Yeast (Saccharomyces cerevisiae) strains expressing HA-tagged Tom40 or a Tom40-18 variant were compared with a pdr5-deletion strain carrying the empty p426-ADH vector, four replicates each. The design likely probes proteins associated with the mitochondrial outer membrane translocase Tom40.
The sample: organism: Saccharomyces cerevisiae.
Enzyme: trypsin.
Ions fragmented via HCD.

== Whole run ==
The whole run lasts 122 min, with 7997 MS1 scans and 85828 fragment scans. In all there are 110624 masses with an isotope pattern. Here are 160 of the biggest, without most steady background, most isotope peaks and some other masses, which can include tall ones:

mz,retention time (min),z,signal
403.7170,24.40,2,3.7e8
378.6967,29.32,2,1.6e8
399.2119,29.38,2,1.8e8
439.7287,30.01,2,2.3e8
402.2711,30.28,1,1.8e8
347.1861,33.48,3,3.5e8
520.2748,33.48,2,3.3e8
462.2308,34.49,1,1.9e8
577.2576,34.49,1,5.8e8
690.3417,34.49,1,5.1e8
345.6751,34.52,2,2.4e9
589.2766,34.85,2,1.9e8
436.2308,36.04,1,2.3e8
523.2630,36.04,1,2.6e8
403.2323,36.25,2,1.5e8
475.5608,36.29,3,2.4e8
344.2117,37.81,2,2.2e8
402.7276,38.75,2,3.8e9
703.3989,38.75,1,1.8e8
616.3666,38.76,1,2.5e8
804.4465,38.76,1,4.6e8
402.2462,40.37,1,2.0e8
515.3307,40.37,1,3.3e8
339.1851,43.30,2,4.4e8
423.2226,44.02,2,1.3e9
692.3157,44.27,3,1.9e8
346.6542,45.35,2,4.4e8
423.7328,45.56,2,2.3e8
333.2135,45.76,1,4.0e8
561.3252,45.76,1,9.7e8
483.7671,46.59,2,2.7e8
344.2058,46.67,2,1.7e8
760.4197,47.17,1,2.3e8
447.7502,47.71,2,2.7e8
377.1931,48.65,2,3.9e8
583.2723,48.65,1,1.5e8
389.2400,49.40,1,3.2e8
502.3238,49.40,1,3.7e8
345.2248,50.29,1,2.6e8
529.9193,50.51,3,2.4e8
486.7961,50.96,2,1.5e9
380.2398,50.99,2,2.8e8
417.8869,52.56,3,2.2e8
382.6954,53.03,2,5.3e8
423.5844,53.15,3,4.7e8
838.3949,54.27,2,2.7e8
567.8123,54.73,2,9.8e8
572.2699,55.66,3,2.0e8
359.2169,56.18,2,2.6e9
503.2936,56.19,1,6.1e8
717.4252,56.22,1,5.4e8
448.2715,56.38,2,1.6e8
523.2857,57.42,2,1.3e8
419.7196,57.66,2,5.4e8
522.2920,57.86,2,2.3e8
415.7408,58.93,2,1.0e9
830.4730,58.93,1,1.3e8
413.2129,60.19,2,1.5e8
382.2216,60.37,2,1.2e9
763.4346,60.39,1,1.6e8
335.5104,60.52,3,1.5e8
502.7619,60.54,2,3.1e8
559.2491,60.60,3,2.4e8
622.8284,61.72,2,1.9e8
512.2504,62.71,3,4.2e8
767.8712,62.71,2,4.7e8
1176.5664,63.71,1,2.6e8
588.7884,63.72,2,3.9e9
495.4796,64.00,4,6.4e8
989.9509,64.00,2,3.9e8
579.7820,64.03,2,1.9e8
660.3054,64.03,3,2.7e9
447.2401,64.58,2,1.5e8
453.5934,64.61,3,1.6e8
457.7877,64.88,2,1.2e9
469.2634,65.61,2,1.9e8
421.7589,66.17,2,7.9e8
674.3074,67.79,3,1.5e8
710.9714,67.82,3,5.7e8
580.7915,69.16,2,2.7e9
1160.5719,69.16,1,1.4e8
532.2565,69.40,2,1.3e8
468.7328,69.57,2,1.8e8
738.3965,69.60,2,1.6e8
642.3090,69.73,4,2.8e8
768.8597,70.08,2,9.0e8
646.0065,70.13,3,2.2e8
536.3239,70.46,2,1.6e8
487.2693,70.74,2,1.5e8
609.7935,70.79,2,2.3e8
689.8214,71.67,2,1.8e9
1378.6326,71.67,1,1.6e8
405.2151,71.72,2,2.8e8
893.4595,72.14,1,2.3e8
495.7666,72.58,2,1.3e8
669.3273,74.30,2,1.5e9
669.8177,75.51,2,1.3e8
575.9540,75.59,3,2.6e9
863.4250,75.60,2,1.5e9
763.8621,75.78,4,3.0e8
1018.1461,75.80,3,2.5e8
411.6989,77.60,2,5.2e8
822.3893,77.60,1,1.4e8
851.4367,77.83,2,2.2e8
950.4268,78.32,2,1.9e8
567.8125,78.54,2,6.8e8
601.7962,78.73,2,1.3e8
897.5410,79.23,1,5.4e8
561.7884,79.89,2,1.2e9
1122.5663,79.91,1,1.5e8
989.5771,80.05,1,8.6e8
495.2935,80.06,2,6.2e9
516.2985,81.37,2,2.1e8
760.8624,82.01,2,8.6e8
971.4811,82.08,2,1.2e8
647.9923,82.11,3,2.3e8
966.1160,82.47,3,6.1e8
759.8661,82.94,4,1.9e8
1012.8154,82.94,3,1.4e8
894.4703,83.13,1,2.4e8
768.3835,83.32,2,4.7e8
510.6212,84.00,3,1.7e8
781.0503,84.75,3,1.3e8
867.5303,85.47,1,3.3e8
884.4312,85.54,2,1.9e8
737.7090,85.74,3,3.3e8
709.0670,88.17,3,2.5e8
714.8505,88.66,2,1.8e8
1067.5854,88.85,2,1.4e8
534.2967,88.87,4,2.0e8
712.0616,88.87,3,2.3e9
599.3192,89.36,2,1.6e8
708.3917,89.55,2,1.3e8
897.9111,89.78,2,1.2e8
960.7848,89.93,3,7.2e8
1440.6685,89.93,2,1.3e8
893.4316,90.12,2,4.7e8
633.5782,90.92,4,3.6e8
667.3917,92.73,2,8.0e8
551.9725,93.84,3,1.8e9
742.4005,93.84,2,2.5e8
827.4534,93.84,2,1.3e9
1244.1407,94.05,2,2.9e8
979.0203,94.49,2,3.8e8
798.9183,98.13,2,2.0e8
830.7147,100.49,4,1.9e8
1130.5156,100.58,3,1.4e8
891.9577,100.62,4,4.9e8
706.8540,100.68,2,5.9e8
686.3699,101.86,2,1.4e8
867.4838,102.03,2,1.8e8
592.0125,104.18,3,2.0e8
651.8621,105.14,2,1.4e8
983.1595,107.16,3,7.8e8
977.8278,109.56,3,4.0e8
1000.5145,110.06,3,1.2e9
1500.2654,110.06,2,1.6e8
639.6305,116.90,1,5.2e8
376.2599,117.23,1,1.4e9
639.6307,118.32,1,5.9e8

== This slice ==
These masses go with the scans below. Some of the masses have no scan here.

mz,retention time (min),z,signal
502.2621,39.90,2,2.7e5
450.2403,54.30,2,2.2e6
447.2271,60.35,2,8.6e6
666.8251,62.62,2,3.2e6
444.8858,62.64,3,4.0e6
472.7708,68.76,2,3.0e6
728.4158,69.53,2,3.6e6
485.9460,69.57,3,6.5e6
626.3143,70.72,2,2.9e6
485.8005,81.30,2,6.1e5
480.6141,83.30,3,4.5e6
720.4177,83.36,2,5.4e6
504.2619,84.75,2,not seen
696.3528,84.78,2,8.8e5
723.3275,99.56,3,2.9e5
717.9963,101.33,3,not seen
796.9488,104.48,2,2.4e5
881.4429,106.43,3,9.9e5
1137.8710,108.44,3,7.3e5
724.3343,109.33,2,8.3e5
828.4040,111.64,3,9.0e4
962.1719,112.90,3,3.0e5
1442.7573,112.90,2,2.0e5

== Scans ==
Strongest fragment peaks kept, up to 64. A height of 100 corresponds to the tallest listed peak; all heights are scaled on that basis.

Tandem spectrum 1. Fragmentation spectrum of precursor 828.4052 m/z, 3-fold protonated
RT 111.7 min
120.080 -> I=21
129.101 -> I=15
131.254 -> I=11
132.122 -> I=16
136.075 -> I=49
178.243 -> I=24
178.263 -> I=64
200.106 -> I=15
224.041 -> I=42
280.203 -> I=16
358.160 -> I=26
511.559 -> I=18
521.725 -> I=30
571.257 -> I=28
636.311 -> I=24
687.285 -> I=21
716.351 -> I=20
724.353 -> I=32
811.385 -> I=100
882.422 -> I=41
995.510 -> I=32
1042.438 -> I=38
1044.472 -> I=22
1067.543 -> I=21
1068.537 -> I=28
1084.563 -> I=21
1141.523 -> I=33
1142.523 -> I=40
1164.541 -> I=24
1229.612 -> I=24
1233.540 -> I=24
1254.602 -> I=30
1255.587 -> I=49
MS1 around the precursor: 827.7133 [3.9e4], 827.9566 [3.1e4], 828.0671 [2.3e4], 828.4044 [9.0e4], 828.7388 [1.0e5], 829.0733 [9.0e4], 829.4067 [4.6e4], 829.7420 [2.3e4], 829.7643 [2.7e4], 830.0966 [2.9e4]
Matched peaks: imm(F) (120.080) | y1-18 (129.101) | imm(Y) (136.075) | b9^2+ (521.725) | b10^2+ (571.257) | y6 (724.353) | y7 (811.385) | y8 (882.422) | y9 (995.510) | b9 (1042.438) | b10 (1141.523) | b10 isotope (1142.523) | y11 (1229.612) | b11 (1254.602)
Best match: EEHFLEAADVLYALASSDFDLK (highly likely, 90%)

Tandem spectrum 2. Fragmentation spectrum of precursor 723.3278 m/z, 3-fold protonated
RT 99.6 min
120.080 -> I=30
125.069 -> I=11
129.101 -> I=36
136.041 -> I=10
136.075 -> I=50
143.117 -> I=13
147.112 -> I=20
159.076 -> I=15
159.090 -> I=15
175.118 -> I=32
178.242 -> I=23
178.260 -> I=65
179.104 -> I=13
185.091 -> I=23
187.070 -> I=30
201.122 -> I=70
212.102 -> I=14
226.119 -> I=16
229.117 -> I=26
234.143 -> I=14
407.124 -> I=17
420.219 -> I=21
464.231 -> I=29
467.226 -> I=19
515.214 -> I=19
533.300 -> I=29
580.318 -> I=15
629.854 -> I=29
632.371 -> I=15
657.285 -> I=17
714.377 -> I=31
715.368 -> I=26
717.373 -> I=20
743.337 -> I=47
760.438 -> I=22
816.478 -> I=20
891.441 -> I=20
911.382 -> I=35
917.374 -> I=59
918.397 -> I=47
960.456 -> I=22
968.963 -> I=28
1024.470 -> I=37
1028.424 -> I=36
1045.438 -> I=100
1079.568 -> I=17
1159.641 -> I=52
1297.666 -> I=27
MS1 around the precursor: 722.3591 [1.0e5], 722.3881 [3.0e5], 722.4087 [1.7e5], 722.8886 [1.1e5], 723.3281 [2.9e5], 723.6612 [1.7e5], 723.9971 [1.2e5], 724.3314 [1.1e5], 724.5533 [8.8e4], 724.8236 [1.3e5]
Matched peaks: imm(F) (120.080) | imm(Y) (136.075) | y1 (175.118) | a2 (201.122) | b2 (229.117) | y3 (467.226) | y5 (743.337) | b7 (911.382) | y6 (917.374) | b8 (1024.470) | y7-17 (1028.424) | y7 (1045.438)
Best match: DIDKYEM[+15.9949]LVQC[+71.0371]FEYER (highly likely, 90%)

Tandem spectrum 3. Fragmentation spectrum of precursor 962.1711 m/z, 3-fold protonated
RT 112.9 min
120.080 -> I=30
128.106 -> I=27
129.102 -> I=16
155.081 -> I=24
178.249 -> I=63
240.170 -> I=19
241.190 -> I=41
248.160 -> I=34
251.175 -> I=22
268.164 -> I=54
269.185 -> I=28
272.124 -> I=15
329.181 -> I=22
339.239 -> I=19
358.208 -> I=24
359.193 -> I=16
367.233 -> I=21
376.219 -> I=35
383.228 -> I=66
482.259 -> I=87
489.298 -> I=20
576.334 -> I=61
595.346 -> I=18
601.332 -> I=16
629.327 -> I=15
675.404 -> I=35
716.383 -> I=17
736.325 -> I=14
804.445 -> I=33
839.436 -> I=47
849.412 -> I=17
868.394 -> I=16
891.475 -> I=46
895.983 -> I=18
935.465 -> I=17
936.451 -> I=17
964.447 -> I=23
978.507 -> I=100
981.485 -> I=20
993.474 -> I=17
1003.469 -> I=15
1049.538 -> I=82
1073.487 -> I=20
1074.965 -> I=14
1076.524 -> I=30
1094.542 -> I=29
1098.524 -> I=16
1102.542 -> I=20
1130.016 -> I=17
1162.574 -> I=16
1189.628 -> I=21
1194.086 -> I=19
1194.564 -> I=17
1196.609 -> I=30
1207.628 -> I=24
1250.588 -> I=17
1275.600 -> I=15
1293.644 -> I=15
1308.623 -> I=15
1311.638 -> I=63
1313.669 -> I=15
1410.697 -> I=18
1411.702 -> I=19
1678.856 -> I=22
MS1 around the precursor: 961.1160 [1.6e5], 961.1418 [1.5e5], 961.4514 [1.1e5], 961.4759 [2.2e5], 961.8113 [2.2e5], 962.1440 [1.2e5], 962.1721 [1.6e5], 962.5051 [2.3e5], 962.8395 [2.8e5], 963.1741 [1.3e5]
Matched peaks: imm(F) (120.080) | y1-18 (129.102) | internal PG (155.081) | y2 (248.160) | internal LPG (268.164) | b4 (329.181) | y3-18 (358.208) | y3-17 (359.193) | internal PGLV (367.233) | y3 (376.219) | internal PGLVD (482.259) | y4 (489.298) | y5 (576.334) | internal PGLVDF (629.327) | y6 (675.404) | y7 (804.445) | y16^2+ (839.436) | b8 (868.394) | y8 (891.475) | y17^2+ (895.983) | b9-17 (964.447) | y9 (978.507) | b9 (981.485) | y10 (1049.538) | b10-18 (1076.524) | b10 (1094.542) | b11-18 (1189.628) | y11 (1196.609) | b11 (1207.628) | y12-18 (1293.644) | y12 (1311.638) | y13 (1410.697) | y13 isotope (1411.702)
Best match: GGLTYNDFLILPGLVDFASSEVSLQTK (almost certain, 99%)

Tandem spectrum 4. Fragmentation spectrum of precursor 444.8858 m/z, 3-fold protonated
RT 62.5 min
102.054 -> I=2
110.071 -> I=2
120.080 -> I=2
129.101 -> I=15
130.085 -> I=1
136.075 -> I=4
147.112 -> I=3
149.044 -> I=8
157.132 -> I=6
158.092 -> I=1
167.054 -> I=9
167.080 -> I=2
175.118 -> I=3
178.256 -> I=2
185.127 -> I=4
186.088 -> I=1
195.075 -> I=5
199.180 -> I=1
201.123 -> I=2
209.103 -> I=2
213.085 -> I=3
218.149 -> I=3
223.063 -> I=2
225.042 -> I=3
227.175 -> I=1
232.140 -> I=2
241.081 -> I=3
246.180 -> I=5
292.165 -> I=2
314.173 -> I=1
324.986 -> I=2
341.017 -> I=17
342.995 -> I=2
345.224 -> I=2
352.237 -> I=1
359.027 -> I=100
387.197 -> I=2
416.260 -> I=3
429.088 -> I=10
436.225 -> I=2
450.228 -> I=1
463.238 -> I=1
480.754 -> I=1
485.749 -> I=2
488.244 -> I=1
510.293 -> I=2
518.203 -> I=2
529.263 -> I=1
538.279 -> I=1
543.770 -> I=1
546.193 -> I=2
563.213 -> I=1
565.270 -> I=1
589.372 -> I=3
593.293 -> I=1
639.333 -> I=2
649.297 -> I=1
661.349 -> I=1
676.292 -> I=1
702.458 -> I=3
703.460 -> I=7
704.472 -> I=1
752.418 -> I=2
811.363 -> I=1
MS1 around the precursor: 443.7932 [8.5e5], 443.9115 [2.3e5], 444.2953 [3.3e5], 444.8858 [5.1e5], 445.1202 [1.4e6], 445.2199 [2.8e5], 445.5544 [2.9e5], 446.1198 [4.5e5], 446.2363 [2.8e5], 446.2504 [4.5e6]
Matched peaks: a1 (102.054) | imm(H) (110.071) | imm(Y) (136.075) | b2-18 (241.081) | y2 (246.180) | y8^2+ (480.754) | y4 (510.293) | y9-17^2+ (529.263) | b5-18 (563.213) | y10-18^2+ (593.293) | y5 (639.333) | b6-18 (676.292) | y6 (752.418)
Best match: EENAHLETYKV (highly likely, 90%)

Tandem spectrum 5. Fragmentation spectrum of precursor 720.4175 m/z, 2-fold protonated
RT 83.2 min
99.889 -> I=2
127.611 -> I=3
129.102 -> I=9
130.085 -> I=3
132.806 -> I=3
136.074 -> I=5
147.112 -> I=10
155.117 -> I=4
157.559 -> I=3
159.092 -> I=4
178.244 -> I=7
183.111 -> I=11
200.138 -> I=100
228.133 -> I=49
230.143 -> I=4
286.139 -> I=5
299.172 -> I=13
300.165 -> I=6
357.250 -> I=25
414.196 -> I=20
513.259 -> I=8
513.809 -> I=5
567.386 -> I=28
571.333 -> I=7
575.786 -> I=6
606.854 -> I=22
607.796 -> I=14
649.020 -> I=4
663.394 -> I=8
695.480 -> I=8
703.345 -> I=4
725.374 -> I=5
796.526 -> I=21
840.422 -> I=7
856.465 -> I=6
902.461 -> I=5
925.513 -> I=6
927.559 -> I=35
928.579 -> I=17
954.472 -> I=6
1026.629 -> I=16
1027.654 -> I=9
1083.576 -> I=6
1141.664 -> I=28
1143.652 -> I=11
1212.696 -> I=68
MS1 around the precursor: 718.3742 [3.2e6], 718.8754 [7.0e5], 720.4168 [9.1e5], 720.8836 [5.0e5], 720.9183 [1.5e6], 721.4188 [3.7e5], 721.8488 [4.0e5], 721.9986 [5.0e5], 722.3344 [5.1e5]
Matched peaks: y1-18 (129.102) | y1-17 (130.085) | y1 (147.112) | a2 (200.138) | b2 (228.133) | internal ADV (286.139) | b3 (299.172) | y3 (357.250) | b4 (414.196) | b5 (513.259) | y5 (567.386) | y10^2+ (571.333) | y11^2+ (606.854) | y12^2+ (663.394) | y6 (695.480) | y7 (796.526) | y8 (927.559) | y9 (1026.629) | b10 (1083.576) | y10 (1141.664) | y11 (1212.696)
Best match: NIADVMTKPLPIK (almost certain, 99%)

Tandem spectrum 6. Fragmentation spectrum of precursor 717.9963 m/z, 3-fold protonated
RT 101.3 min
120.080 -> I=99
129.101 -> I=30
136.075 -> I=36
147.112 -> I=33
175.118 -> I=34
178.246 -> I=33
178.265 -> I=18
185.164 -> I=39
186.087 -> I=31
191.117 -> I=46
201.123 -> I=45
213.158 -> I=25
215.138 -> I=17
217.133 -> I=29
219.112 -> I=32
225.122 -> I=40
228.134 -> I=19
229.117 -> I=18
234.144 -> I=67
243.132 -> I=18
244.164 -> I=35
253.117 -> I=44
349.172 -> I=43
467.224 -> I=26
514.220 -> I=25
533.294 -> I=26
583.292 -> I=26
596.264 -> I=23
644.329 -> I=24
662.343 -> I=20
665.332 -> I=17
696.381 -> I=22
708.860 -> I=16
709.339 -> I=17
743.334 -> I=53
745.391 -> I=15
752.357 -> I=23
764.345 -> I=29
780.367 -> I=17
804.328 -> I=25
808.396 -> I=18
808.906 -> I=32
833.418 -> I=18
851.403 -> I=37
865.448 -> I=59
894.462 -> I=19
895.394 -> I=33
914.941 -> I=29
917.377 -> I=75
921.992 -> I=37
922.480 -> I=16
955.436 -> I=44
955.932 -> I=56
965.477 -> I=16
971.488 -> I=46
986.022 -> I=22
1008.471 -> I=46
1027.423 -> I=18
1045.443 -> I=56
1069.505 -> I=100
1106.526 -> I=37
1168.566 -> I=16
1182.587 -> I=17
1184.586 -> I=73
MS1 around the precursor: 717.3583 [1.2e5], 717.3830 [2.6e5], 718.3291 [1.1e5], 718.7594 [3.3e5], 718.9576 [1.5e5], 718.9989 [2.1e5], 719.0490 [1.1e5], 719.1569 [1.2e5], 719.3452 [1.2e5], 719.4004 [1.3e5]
Compared with scan 2, this peptide measures about 15.99 Da lighter. Recurring here: scan 2's b2, y1, y3, y5, y6 and y7. Shifted by that mass: that scan's b7 to 895.394, b8 to 1008.471.
Matched peaks: imm(F) (120.080) | imm(Y) (136.075) | y1 (175.118) | a2 (201.123) | b2 (229.117) | y3 (467.224) | y7-18^2+ (514.220) | y4 (596.264) | y5 (743.334) | b6 (764.345) | b7 (895.394) | y6 (917.377) | b8 (1008.471) | y7-18 (1027.423) | y7 (1045.443)
Best match: DIDKYEMLVQC[+71.0371]FEYER (highly likely, 90%)

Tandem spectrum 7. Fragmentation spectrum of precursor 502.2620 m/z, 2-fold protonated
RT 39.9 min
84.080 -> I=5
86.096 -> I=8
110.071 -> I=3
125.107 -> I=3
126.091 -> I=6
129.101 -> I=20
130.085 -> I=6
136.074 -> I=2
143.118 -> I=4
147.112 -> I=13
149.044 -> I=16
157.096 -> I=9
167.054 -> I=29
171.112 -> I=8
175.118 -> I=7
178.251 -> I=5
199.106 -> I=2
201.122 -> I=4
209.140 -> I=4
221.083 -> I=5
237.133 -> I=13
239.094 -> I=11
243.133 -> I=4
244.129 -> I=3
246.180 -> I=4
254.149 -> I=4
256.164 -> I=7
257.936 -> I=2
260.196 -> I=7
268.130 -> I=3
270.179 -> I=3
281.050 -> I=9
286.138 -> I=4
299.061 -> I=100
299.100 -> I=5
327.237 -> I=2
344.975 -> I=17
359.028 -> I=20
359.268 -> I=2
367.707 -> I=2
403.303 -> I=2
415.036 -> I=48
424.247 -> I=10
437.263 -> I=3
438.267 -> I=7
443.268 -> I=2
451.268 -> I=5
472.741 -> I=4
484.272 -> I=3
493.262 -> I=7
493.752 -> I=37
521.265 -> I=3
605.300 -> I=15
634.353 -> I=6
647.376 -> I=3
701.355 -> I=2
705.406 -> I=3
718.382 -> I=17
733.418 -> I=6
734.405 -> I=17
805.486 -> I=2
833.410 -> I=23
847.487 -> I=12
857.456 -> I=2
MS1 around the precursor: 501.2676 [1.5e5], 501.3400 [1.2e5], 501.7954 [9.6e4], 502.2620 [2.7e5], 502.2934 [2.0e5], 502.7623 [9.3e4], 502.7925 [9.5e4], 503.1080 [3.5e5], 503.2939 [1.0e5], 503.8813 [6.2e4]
Matched peaks: imm(K-17) (84.080) | imm(L/I) (86.096) | a1 (143.118) | b1 (171.112) | y1 (175.118) | b2-18 (268.130) | b2 (286.138) | parent-18^2+ (493.262) | parent-17^2+ (493.752) | y5 (605.300) | b6 (701.355) | y6 (718.382) | y7 (833.410)
Best match: (ac)-KDLSTNQR (more likely than not, 70%); K(ac)DLSTNQR (less likely, 20%)

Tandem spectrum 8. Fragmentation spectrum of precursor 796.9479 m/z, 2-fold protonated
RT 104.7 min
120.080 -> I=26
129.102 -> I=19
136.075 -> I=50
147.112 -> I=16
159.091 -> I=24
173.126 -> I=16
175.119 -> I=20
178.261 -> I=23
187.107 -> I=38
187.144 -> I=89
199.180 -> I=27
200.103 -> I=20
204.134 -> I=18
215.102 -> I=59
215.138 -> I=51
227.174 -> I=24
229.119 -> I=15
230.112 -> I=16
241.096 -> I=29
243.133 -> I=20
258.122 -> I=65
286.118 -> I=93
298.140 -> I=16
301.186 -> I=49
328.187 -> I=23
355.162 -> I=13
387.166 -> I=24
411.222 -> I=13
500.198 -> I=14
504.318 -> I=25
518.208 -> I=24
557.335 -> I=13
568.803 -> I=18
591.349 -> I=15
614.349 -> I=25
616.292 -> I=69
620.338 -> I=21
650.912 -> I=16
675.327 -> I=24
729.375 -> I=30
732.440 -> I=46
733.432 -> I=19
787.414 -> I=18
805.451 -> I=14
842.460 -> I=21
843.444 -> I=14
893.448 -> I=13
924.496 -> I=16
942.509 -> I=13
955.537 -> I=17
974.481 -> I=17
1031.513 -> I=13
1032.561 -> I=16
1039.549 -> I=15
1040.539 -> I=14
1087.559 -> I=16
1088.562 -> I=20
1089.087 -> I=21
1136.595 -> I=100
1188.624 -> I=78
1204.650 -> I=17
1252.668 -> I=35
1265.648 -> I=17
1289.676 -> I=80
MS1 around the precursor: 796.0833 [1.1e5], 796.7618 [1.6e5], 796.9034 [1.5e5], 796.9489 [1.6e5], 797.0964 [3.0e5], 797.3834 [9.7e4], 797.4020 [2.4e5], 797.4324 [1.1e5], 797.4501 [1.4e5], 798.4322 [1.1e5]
Matched peaks: y1-18 (129.102) | y1 (147.112) | a2 (199.180) | b2 (227.174) | y5 (616.292) | b6-18 (620.338) | y6 (729.375) | y7 (842.460) | y8 (955.537) | y11 (1252.668)
Best match: LLNPAELLLPQDEK (almost certain, 99%)

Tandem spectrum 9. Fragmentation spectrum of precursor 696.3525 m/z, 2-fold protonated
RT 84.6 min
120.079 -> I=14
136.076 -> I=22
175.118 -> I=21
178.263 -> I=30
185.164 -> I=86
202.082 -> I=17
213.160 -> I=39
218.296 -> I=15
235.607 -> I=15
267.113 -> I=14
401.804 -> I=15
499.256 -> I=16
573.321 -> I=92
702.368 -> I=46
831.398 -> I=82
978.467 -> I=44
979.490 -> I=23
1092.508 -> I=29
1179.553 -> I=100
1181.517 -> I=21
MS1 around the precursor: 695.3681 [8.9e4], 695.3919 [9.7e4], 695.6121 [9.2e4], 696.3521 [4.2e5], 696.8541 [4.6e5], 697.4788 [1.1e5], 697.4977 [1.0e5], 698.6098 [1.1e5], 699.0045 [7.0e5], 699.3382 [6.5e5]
Matched peaks: imm(F) (120.079) | y1 (175.118) | a2 (185.164) | internal SN (202.082) | b2 (213.160) | y5 (573.321) | y6 (702.368) | y7 (831.398) | y8 (978.467) | y9 (1092.508) | y10 (1179.553)
Best match: VLSNFEEPGLMR (almost certain, 99%)

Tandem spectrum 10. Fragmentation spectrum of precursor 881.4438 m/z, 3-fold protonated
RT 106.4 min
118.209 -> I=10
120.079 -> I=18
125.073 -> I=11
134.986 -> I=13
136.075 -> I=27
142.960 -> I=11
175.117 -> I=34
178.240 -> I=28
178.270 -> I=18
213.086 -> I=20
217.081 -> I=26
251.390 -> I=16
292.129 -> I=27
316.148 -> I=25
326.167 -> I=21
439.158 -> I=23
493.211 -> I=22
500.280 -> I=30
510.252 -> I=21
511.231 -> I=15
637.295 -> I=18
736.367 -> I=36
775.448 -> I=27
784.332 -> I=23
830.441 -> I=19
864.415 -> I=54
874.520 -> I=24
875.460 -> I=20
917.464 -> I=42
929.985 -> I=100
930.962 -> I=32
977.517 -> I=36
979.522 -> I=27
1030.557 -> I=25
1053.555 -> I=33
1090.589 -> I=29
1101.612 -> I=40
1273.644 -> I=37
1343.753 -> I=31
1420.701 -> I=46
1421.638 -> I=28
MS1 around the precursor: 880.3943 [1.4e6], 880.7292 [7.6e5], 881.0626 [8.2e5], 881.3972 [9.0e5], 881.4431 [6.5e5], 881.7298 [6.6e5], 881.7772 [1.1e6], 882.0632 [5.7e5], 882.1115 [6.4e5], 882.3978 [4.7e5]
Matched peaks: imm(F) (120.079) | imm(Y) (136.075) | y1 (175.117) | b3 (292.129) | b4 (439.158) | y4 (500.280) | y7 (830.441) | y8 (917.464) | y17^2+ (929.985) | y18^2+ (979.522) | y9 (1030.557) | y12 (1273.644) | y13 (1420.701)
Best match: AGYM(ox)VFVPDILFGDAISSDKPIDR (highly likely, 90%)

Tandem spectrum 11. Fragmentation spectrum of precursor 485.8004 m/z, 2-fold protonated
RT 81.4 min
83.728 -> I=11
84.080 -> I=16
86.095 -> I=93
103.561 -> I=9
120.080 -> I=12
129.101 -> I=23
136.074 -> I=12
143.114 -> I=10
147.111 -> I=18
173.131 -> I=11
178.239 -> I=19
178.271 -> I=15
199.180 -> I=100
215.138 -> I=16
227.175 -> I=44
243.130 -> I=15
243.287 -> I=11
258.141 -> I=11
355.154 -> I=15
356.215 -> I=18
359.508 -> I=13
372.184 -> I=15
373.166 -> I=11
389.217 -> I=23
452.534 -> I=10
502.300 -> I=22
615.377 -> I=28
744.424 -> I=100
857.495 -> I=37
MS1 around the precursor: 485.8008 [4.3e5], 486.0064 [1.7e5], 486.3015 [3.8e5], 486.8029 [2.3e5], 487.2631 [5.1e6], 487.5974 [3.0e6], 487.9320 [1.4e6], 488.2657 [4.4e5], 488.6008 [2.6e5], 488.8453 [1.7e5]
Matched peaks: imm(K-17) (84.080) | imm(L/I) (86.095) | y1-18 (129.101) | y1 (147.111) | a2 (199.180) | b2 (227.175) | y2-17 (258.141) | b3 (356.215) | y3-17 (372.184) | y3 (389.217) | y4 (502.300) | y5 (615.377) | y6 (744.424) | y7 (857.495)
Best match: ILELLNQK (almost certain, 99%)

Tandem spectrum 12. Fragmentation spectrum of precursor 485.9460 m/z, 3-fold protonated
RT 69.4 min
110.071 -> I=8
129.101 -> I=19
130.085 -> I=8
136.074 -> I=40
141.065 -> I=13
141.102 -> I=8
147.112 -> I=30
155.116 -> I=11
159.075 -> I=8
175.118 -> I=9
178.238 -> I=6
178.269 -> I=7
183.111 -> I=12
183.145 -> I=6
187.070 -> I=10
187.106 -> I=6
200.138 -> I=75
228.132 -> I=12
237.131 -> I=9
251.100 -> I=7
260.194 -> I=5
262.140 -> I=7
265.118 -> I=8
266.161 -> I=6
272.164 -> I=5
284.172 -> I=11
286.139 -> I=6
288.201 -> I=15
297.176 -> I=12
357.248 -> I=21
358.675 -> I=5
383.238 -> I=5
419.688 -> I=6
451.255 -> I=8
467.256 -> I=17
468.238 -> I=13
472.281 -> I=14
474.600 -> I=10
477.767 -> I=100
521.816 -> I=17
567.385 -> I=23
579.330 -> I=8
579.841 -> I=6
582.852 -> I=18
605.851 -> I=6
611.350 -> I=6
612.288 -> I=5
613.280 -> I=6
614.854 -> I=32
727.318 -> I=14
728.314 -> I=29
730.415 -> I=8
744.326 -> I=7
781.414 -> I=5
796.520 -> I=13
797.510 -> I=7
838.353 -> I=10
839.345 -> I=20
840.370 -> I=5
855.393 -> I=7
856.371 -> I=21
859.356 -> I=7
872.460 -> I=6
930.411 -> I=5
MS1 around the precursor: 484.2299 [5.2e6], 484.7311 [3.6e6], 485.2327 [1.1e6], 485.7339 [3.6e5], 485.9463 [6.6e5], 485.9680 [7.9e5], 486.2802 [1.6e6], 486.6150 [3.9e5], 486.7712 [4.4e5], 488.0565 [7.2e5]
Compared with scan 5, the neutral mass is about 16.00 Da heavier. The peaks in common include scan 5's b2, y1, y3, y5 and y7. Moved by the same mass, divided by the ion's charge: that scan's y10^2+ to 579.330, y11^2+ to 614.854.
Matched peaks: y1-18 (129.101) | y1-17 (130.085) | y1 (147.112) | a2 (200.138) | b2 (228.132) | y2 (260.194) | internal ADV (286.139) | y3 (357.248) | y8^2+ (472.281) | y9^2+ (521.816) | y5 (567.385) | y10^2+ (579.330) | y11-64^2+ (582.852) | y11-18^2+ (605.851) | y11^2+ (614.854) | b7-17 (744.326) | y7 (796.520)
Best match: NIADVM(ox)TKPLPIK (almost certain, 99%)

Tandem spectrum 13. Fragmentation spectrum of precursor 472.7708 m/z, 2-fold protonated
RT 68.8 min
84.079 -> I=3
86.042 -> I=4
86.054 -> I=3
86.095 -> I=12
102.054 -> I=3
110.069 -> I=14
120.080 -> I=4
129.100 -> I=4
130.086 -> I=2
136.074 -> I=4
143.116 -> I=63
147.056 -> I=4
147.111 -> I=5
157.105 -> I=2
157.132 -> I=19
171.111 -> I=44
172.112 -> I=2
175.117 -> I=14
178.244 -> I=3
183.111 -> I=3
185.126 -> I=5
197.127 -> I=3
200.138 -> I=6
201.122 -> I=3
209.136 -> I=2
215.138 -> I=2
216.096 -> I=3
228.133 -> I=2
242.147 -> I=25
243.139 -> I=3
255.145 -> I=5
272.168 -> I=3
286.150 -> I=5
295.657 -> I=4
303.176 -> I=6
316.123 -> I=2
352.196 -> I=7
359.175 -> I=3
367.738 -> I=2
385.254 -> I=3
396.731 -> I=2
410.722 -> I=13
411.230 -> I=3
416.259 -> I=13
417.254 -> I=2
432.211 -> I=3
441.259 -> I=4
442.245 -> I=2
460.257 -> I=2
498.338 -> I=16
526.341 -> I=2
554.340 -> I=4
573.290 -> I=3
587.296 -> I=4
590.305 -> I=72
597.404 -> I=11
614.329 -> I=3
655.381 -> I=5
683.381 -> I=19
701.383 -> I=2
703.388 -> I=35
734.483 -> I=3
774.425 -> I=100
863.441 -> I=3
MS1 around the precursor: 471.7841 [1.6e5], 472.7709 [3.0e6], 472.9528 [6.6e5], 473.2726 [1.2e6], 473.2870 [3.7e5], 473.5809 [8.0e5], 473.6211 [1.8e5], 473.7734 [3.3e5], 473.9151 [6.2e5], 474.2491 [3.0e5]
Matched peaks: imm(L/I) (86.095) | a2 (143.116) | internal AI-28 (157.132) | b2 (171.111) | b2 isotope (172.112) | y1 (175.117) | internal AI (185.126) | b3 (242.147) | y2-17 (286.150) | y4^2+ (295.657) | y2 (303.176) | y5^2+ (352.196) | internal AIC[+71.0371] (359.175) | y3 (416.259) | y4 (590.305) | y5 (703.388) | y6 (774.425)
Best match: AVAIC[+71.0371]LQR (highly likely, 90%)
Looks chimeric with: RVNAIEHVIIPR, 3+, precursor 472.95. Ions: y2 (272.168) | y3 (385.254) | y4 (498.338) | b5 (554.340) | y5 (597.404) | b6 (683.381)

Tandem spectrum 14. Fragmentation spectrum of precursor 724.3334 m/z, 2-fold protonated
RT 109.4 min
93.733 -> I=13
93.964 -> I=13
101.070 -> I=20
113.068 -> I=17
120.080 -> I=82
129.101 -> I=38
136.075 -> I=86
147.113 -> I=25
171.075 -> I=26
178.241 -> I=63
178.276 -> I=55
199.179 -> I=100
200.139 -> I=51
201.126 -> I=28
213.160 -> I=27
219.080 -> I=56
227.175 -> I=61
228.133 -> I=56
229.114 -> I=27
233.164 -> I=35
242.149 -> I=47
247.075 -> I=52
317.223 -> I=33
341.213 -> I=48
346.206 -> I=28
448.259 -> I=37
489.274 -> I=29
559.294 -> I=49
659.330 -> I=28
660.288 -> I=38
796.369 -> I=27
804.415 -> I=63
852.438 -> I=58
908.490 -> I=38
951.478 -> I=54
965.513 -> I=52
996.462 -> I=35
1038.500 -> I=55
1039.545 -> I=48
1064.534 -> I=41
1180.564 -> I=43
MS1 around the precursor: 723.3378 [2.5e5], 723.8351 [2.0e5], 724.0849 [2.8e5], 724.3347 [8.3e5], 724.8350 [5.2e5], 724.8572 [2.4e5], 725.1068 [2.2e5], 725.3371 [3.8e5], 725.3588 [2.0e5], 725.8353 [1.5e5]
Matched peaks: imm(Q) (101.070) | imm(F) (120.080) | y1-18 (129.101) | imm(Y) (136.075) | y1 (147.113) | a2 (219.080) | b2 (247.075) | y3 (317.223) | y4 (448.259) | y7 (804.415) | y8 (951.478)
Best match: DMYSFLQDMGLK (almost certain, 99%)

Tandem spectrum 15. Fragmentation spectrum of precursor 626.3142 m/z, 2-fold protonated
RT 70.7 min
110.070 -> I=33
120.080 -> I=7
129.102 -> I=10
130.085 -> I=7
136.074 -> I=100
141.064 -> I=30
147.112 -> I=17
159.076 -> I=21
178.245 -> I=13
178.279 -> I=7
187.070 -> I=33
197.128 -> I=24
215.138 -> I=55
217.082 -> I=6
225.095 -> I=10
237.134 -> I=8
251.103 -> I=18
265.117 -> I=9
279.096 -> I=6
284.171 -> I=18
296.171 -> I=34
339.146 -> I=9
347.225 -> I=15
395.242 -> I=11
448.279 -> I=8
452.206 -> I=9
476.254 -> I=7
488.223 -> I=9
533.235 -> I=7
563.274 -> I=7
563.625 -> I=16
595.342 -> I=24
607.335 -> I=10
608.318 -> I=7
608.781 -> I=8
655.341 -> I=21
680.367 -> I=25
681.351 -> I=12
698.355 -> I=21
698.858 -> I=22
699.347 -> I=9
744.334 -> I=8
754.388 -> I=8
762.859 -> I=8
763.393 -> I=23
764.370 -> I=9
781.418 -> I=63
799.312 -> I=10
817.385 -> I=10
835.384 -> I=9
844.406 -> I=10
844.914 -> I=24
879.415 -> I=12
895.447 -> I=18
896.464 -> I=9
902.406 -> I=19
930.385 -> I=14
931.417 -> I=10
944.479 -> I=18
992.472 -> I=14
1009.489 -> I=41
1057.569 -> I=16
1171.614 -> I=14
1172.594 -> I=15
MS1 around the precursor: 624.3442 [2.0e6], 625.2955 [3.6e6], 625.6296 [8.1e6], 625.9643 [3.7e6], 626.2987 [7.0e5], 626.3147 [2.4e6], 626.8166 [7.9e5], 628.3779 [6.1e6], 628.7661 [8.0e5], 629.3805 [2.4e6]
Matched peaks: imm(F) (120.080) | y1-18 (129.102) | y1-17 (130.085) | y1 (147.112) | a2 (215.138) | y3 (347.225) | y4 (448.279) | y5 (595.342) | y7-18 (763.393) | y7-17 (764.370) | y8 (895.447) | y9-17 (992.472) | y9 (1009.489)
Best match: EINNGEFTSIK (almost certain, 99%)

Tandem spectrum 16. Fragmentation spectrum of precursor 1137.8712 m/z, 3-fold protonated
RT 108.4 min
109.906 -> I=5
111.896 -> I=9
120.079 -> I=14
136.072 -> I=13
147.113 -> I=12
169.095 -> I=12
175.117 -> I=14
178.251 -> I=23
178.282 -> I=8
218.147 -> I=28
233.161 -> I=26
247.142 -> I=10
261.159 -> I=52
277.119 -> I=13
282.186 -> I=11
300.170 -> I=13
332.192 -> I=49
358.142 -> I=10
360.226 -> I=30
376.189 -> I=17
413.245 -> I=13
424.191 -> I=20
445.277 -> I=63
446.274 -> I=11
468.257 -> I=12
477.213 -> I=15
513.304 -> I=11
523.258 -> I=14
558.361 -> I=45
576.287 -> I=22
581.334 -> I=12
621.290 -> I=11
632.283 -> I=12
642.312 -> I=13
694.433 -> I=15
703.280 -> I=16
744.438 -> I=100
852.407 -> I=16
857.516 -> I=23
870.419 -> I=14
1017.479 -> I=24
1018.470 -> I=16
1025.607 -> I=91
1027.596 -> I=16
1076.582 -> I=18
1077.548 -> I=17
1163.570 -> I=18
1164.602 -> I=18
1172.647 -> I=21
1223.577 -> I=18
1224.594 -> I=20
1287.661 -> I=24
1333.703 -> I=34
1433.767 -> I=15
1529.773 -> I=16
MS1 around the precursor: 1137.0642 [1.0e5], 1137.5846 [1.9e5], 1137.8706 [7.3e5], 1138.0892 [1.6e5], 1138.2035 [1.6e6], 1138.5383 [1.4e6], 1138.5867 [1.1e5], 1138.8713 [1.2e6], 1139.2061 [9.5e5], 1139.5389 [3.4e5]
Matched peaks: imm(F) (120.079) | y1 (147.113) | internal PA (169.095) | y2 (218.147) | a2 (233.161) | internal FV (247.142) | b2 (261.159) | internal FE (277.119) | internal IW (300.170) | y3 (332.192) | b3 (360.226) | y4 (445.277) | internal PAIW (468.257) | y9^2+ (513.304) | y5 (558.361) | y6 (744.438) | y7 (857.516) | b8 (1017.479) | y9 (1025.607) | y10 (1172.647) | y11 (1287.661) | y13 (1529.773)
Best match: IFVFEFSM(ox)PSDTSGSAYNQDM(ox)PAIWLLNAK (highly likely, 90%)

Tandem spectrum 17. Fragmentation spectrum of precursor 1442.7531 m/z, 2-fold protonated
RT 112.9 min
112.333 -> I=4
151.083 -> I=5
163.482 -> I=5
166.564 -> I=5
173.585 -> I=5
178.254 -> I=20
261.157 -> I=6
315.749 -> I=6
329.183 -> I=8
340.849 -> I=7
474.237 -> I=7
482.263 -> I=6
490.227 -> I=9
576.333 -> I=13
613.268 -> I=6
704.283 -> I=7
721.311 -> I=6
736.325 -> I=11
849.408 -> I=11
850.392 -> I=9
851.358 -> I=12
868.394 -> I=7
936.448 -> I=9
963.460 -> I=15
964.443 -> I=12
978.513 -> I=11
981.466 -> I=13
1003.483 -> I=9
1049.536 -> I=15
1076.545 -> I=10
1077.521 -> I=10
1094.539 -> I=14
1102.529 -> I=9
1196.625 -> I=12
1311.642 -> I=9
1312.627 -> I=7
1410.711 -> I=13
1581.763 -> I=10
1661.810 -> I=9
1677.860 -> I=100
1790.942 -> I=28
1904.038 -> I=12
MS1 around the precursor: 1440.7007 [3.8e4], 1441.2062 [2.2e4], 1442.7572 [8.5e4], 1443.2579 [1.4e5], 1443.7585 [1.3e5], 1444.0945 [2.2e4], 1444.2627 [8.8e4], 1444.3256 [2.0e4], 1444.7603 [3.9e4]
The same neutral mass as scan 3, at another charge and at about the same time. Shared peaks include scan 3's b9, b10, y5, y9, y10, y11, y12 and y13.
Matched peaks: internal FL (261.157) | b4 (329.183) | b5-18 (474.237) | internal PGLVD (482.263) | internal NDFL (490.227) | y5 (576.333) | b7-17 (704.283) | b7 (721.311) | b8-17 (851.358) | b8 (868.394) | b9-18 (963.460) | b9-17 (964.443) | y9 (978.513) | b9 (981.466) | y10 (1049.536) | b10-18 (1076.545) | b10-17 (1077.521) | b10 (1094.539) | y11 (1196.625) | y12 (1311.642) | y13 (1410.711) | y16 (1677.860) | y17 (1790.942) | y18 (1904.038)
Best match: GGLTYNDFLILPGLVDFASSEVSLQTK (highly likely, 90%)

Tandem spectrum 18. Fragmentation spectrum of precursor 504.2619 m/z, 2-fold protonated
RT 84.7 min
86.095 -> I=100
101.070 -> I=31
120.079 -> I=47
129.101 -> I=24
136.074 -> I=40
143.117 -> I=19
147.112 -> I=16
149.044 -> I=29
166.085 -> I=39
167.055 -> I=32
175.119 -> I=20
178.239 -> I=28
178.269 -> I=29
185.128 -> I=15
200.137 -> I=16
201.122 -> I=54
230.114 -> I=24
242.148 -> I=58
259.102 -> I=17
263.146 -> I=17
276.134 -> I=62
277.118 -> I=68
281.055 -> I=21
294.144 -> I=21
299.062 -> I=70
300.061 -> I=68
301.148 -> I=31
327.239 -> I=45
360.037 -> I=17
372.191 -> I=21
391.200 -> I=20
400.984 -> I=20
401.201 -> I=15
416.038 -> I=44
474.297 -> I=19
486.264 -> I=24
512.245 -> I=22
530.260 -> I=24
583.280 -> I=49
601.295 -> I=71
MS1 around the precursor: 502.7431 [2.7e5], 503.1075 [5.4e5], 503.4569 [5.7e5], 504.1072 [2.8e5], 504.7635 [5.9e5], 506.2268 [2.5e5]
Matched peaks: imm(L/I) (86.095) | imm(Q) (101.070) | imm(F) (120.079) | y1 (166.085) | b2 (230.114) | y2-18 (276.134) | y2-17 (277.118) | y2 (294.144) | b3 (301.148) | b4 (372.191) | b6-18 (512.245) | b6 (530.260) | b7-18 (583.280) | b7 (601.295)
Best match: TQAASAAIQF (almost certain, 99%)

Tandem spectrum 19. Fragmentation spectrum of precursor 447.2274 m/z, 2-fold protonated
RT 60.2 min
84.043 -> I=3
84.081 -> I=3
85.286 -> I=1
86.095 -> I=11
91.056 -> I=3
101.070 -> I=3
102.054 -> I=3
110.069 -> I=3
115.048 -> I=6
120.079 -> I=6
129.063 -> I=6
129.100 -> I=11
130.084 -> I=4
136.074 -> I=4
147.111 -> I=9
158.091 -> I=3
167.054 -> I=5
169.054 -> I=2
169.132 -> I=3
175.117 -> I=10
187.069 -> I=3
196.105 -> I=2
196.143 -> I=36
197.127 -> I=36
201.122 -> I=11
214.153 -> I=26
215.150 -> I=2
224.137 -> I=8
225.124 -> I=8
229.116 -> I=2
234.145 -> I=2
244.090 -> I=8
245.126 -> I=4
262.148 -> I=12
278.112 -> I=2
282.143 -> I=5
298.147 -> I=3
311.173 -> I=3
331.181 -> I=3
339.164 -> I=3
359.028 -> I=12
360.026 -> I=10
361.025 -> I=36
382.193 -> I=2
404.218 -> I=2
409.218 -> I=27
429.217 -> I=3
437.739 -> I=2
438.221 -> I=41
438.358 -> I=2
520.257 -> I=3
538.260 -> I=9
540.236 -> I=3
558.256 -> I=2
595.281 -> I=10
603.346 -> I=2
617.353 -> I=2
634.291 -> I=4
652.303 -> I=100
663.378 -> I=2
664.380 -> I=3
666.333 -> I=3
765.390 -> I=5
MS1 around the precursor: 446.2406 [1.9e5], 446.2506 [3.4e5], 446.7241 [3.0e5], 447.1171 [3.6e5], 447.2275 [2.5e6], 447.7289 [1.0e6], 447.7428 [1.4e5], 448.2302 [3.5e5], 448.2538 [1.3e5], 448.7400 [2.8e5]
Matched peaks: imm(E-18) (84.043) | imm(L/I) (86.095) | a1 (101.070) | imm(E) (102.054) | internal GG (115.048) | imm(F) (120.079) | y1-17 (158.091) | y1 (175.117) | internal GE (187.069) | a2 (214.153) | b2-18 (224.137) | b2-17 (225.124) | internal GGE (244.090) | y2-17 (245.126) | y2 (262.148) | b3-17 (282.143) | y5^2+ (298.147) | b4-17 (339.164) | y3 (409.218) | parent-18^2+ (438.221) | y4-18 (520.257) | y4 (538.260) | y5 (595.281) | y6-18 (634.291) | y6 (652.303) | y7 (765.390)
Best match: QIGGEFSR (almost certain, 99%)

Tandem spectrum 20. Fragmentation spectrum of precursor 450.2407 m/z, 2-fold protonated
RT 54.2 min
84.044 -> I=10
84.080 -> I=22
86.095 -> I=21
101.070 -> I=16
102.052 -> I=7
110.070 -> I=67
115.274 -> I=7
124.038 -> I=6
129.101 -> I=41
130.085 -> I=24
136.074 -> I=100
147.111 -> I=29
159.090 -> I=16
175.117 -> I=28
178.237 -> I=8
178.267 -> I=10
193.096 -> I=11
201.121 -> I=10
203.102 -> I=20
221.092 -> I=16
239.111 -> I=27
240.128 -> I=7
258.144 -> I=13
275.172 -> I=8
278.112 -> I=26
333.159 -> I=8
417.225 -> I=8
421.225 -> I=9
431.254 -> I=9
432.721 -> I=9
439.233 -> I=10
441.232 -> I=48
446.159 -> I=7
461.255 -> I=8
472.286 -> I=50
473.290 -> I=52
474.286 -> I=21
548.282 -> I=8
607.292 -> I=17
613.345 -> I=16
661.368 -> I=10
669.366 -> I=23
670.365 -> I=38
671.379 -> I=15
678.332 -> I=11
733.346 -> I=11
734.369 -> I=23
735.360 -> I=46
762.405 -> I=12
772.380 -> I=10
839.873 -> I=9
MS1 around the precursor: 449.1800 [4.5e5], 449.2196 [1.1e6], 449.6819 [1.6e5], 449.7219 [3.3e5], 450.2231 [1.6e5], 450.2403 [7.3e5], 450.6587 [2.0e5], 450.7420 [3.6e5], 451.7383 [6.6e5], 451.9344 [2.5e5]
Matched peaks: imm(Q-17) (84.044) | imm(K-17) (84.080) | imm(L/I) (86.095) | imm(Q) (101.070) | imm(H) (110.070) | y1-18 (129.101) | y1-17 (130.085) | y1 (147.111) | imm(W) (159.090) | b2 (239.111) | y2-17 (258.144) | y2 (275.172) | b4-18 (421.225) | b4 (439.233) | parent-18^2+ (441.232) | y3 (461.255) | y4 (548.282) | b5-18 (607.292) | y5 (661.368) | b6-18 (735.360) | y6 (762.405)
Best match: HTLSWQK (almost certain, 99%)

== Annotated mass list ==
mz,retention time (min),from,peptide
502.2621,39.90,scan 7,(ac)-KDLSTNQR (site uncertain)
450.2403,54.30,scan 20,HTLSWQK
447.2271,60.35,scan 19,QIGGEFSR
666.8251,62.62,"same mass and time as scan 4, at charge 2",EENAHLETYKV
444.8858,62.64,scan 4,EENAHLETYKV
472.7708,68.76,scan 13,AVAIC[+71.0371]LQR
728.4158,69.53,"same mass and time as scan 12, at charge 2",NIADVM(ox)TKPLPIK
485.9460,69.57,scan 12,NIADVM(ox)TKPLPIK
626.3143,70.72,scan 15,EINNGEFTSIK
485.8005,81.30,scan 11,ILELLNQK
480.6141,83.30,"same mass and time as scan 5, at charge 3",NIADVMTKPLPIK
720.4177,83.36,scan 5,NIADVMTKPLPIK
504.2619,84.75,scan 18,TQAASAAIQF
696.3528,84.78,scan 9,VLSNFEEPGLMR
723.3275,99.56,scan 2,DIDKYEM[+15.9949]LVQC[+71.0371]FEYER
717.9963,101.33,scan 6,DIDKYEMLVQC[+71.0371]FEYER
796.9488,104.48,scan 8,LLNPAELLLPQDEK
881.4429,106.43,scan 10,AGYM(ox)VFVPDILFGDAISSDKPIDR
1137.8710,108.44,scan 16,IFVFEFSM(ox)PSDTSGSAYNQDM(ox)PAIWLLNAK
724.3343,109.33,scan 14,DMYSFLQDMGLK
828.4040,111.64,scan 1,EEHFLEAADVLYALASSDFDLK
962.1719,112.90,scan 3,GGLTYNDFLILPGLVDFASSEVSLQTK
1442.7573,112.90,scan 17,GGLTYNDFLILPGLVDFASSEVSLQTK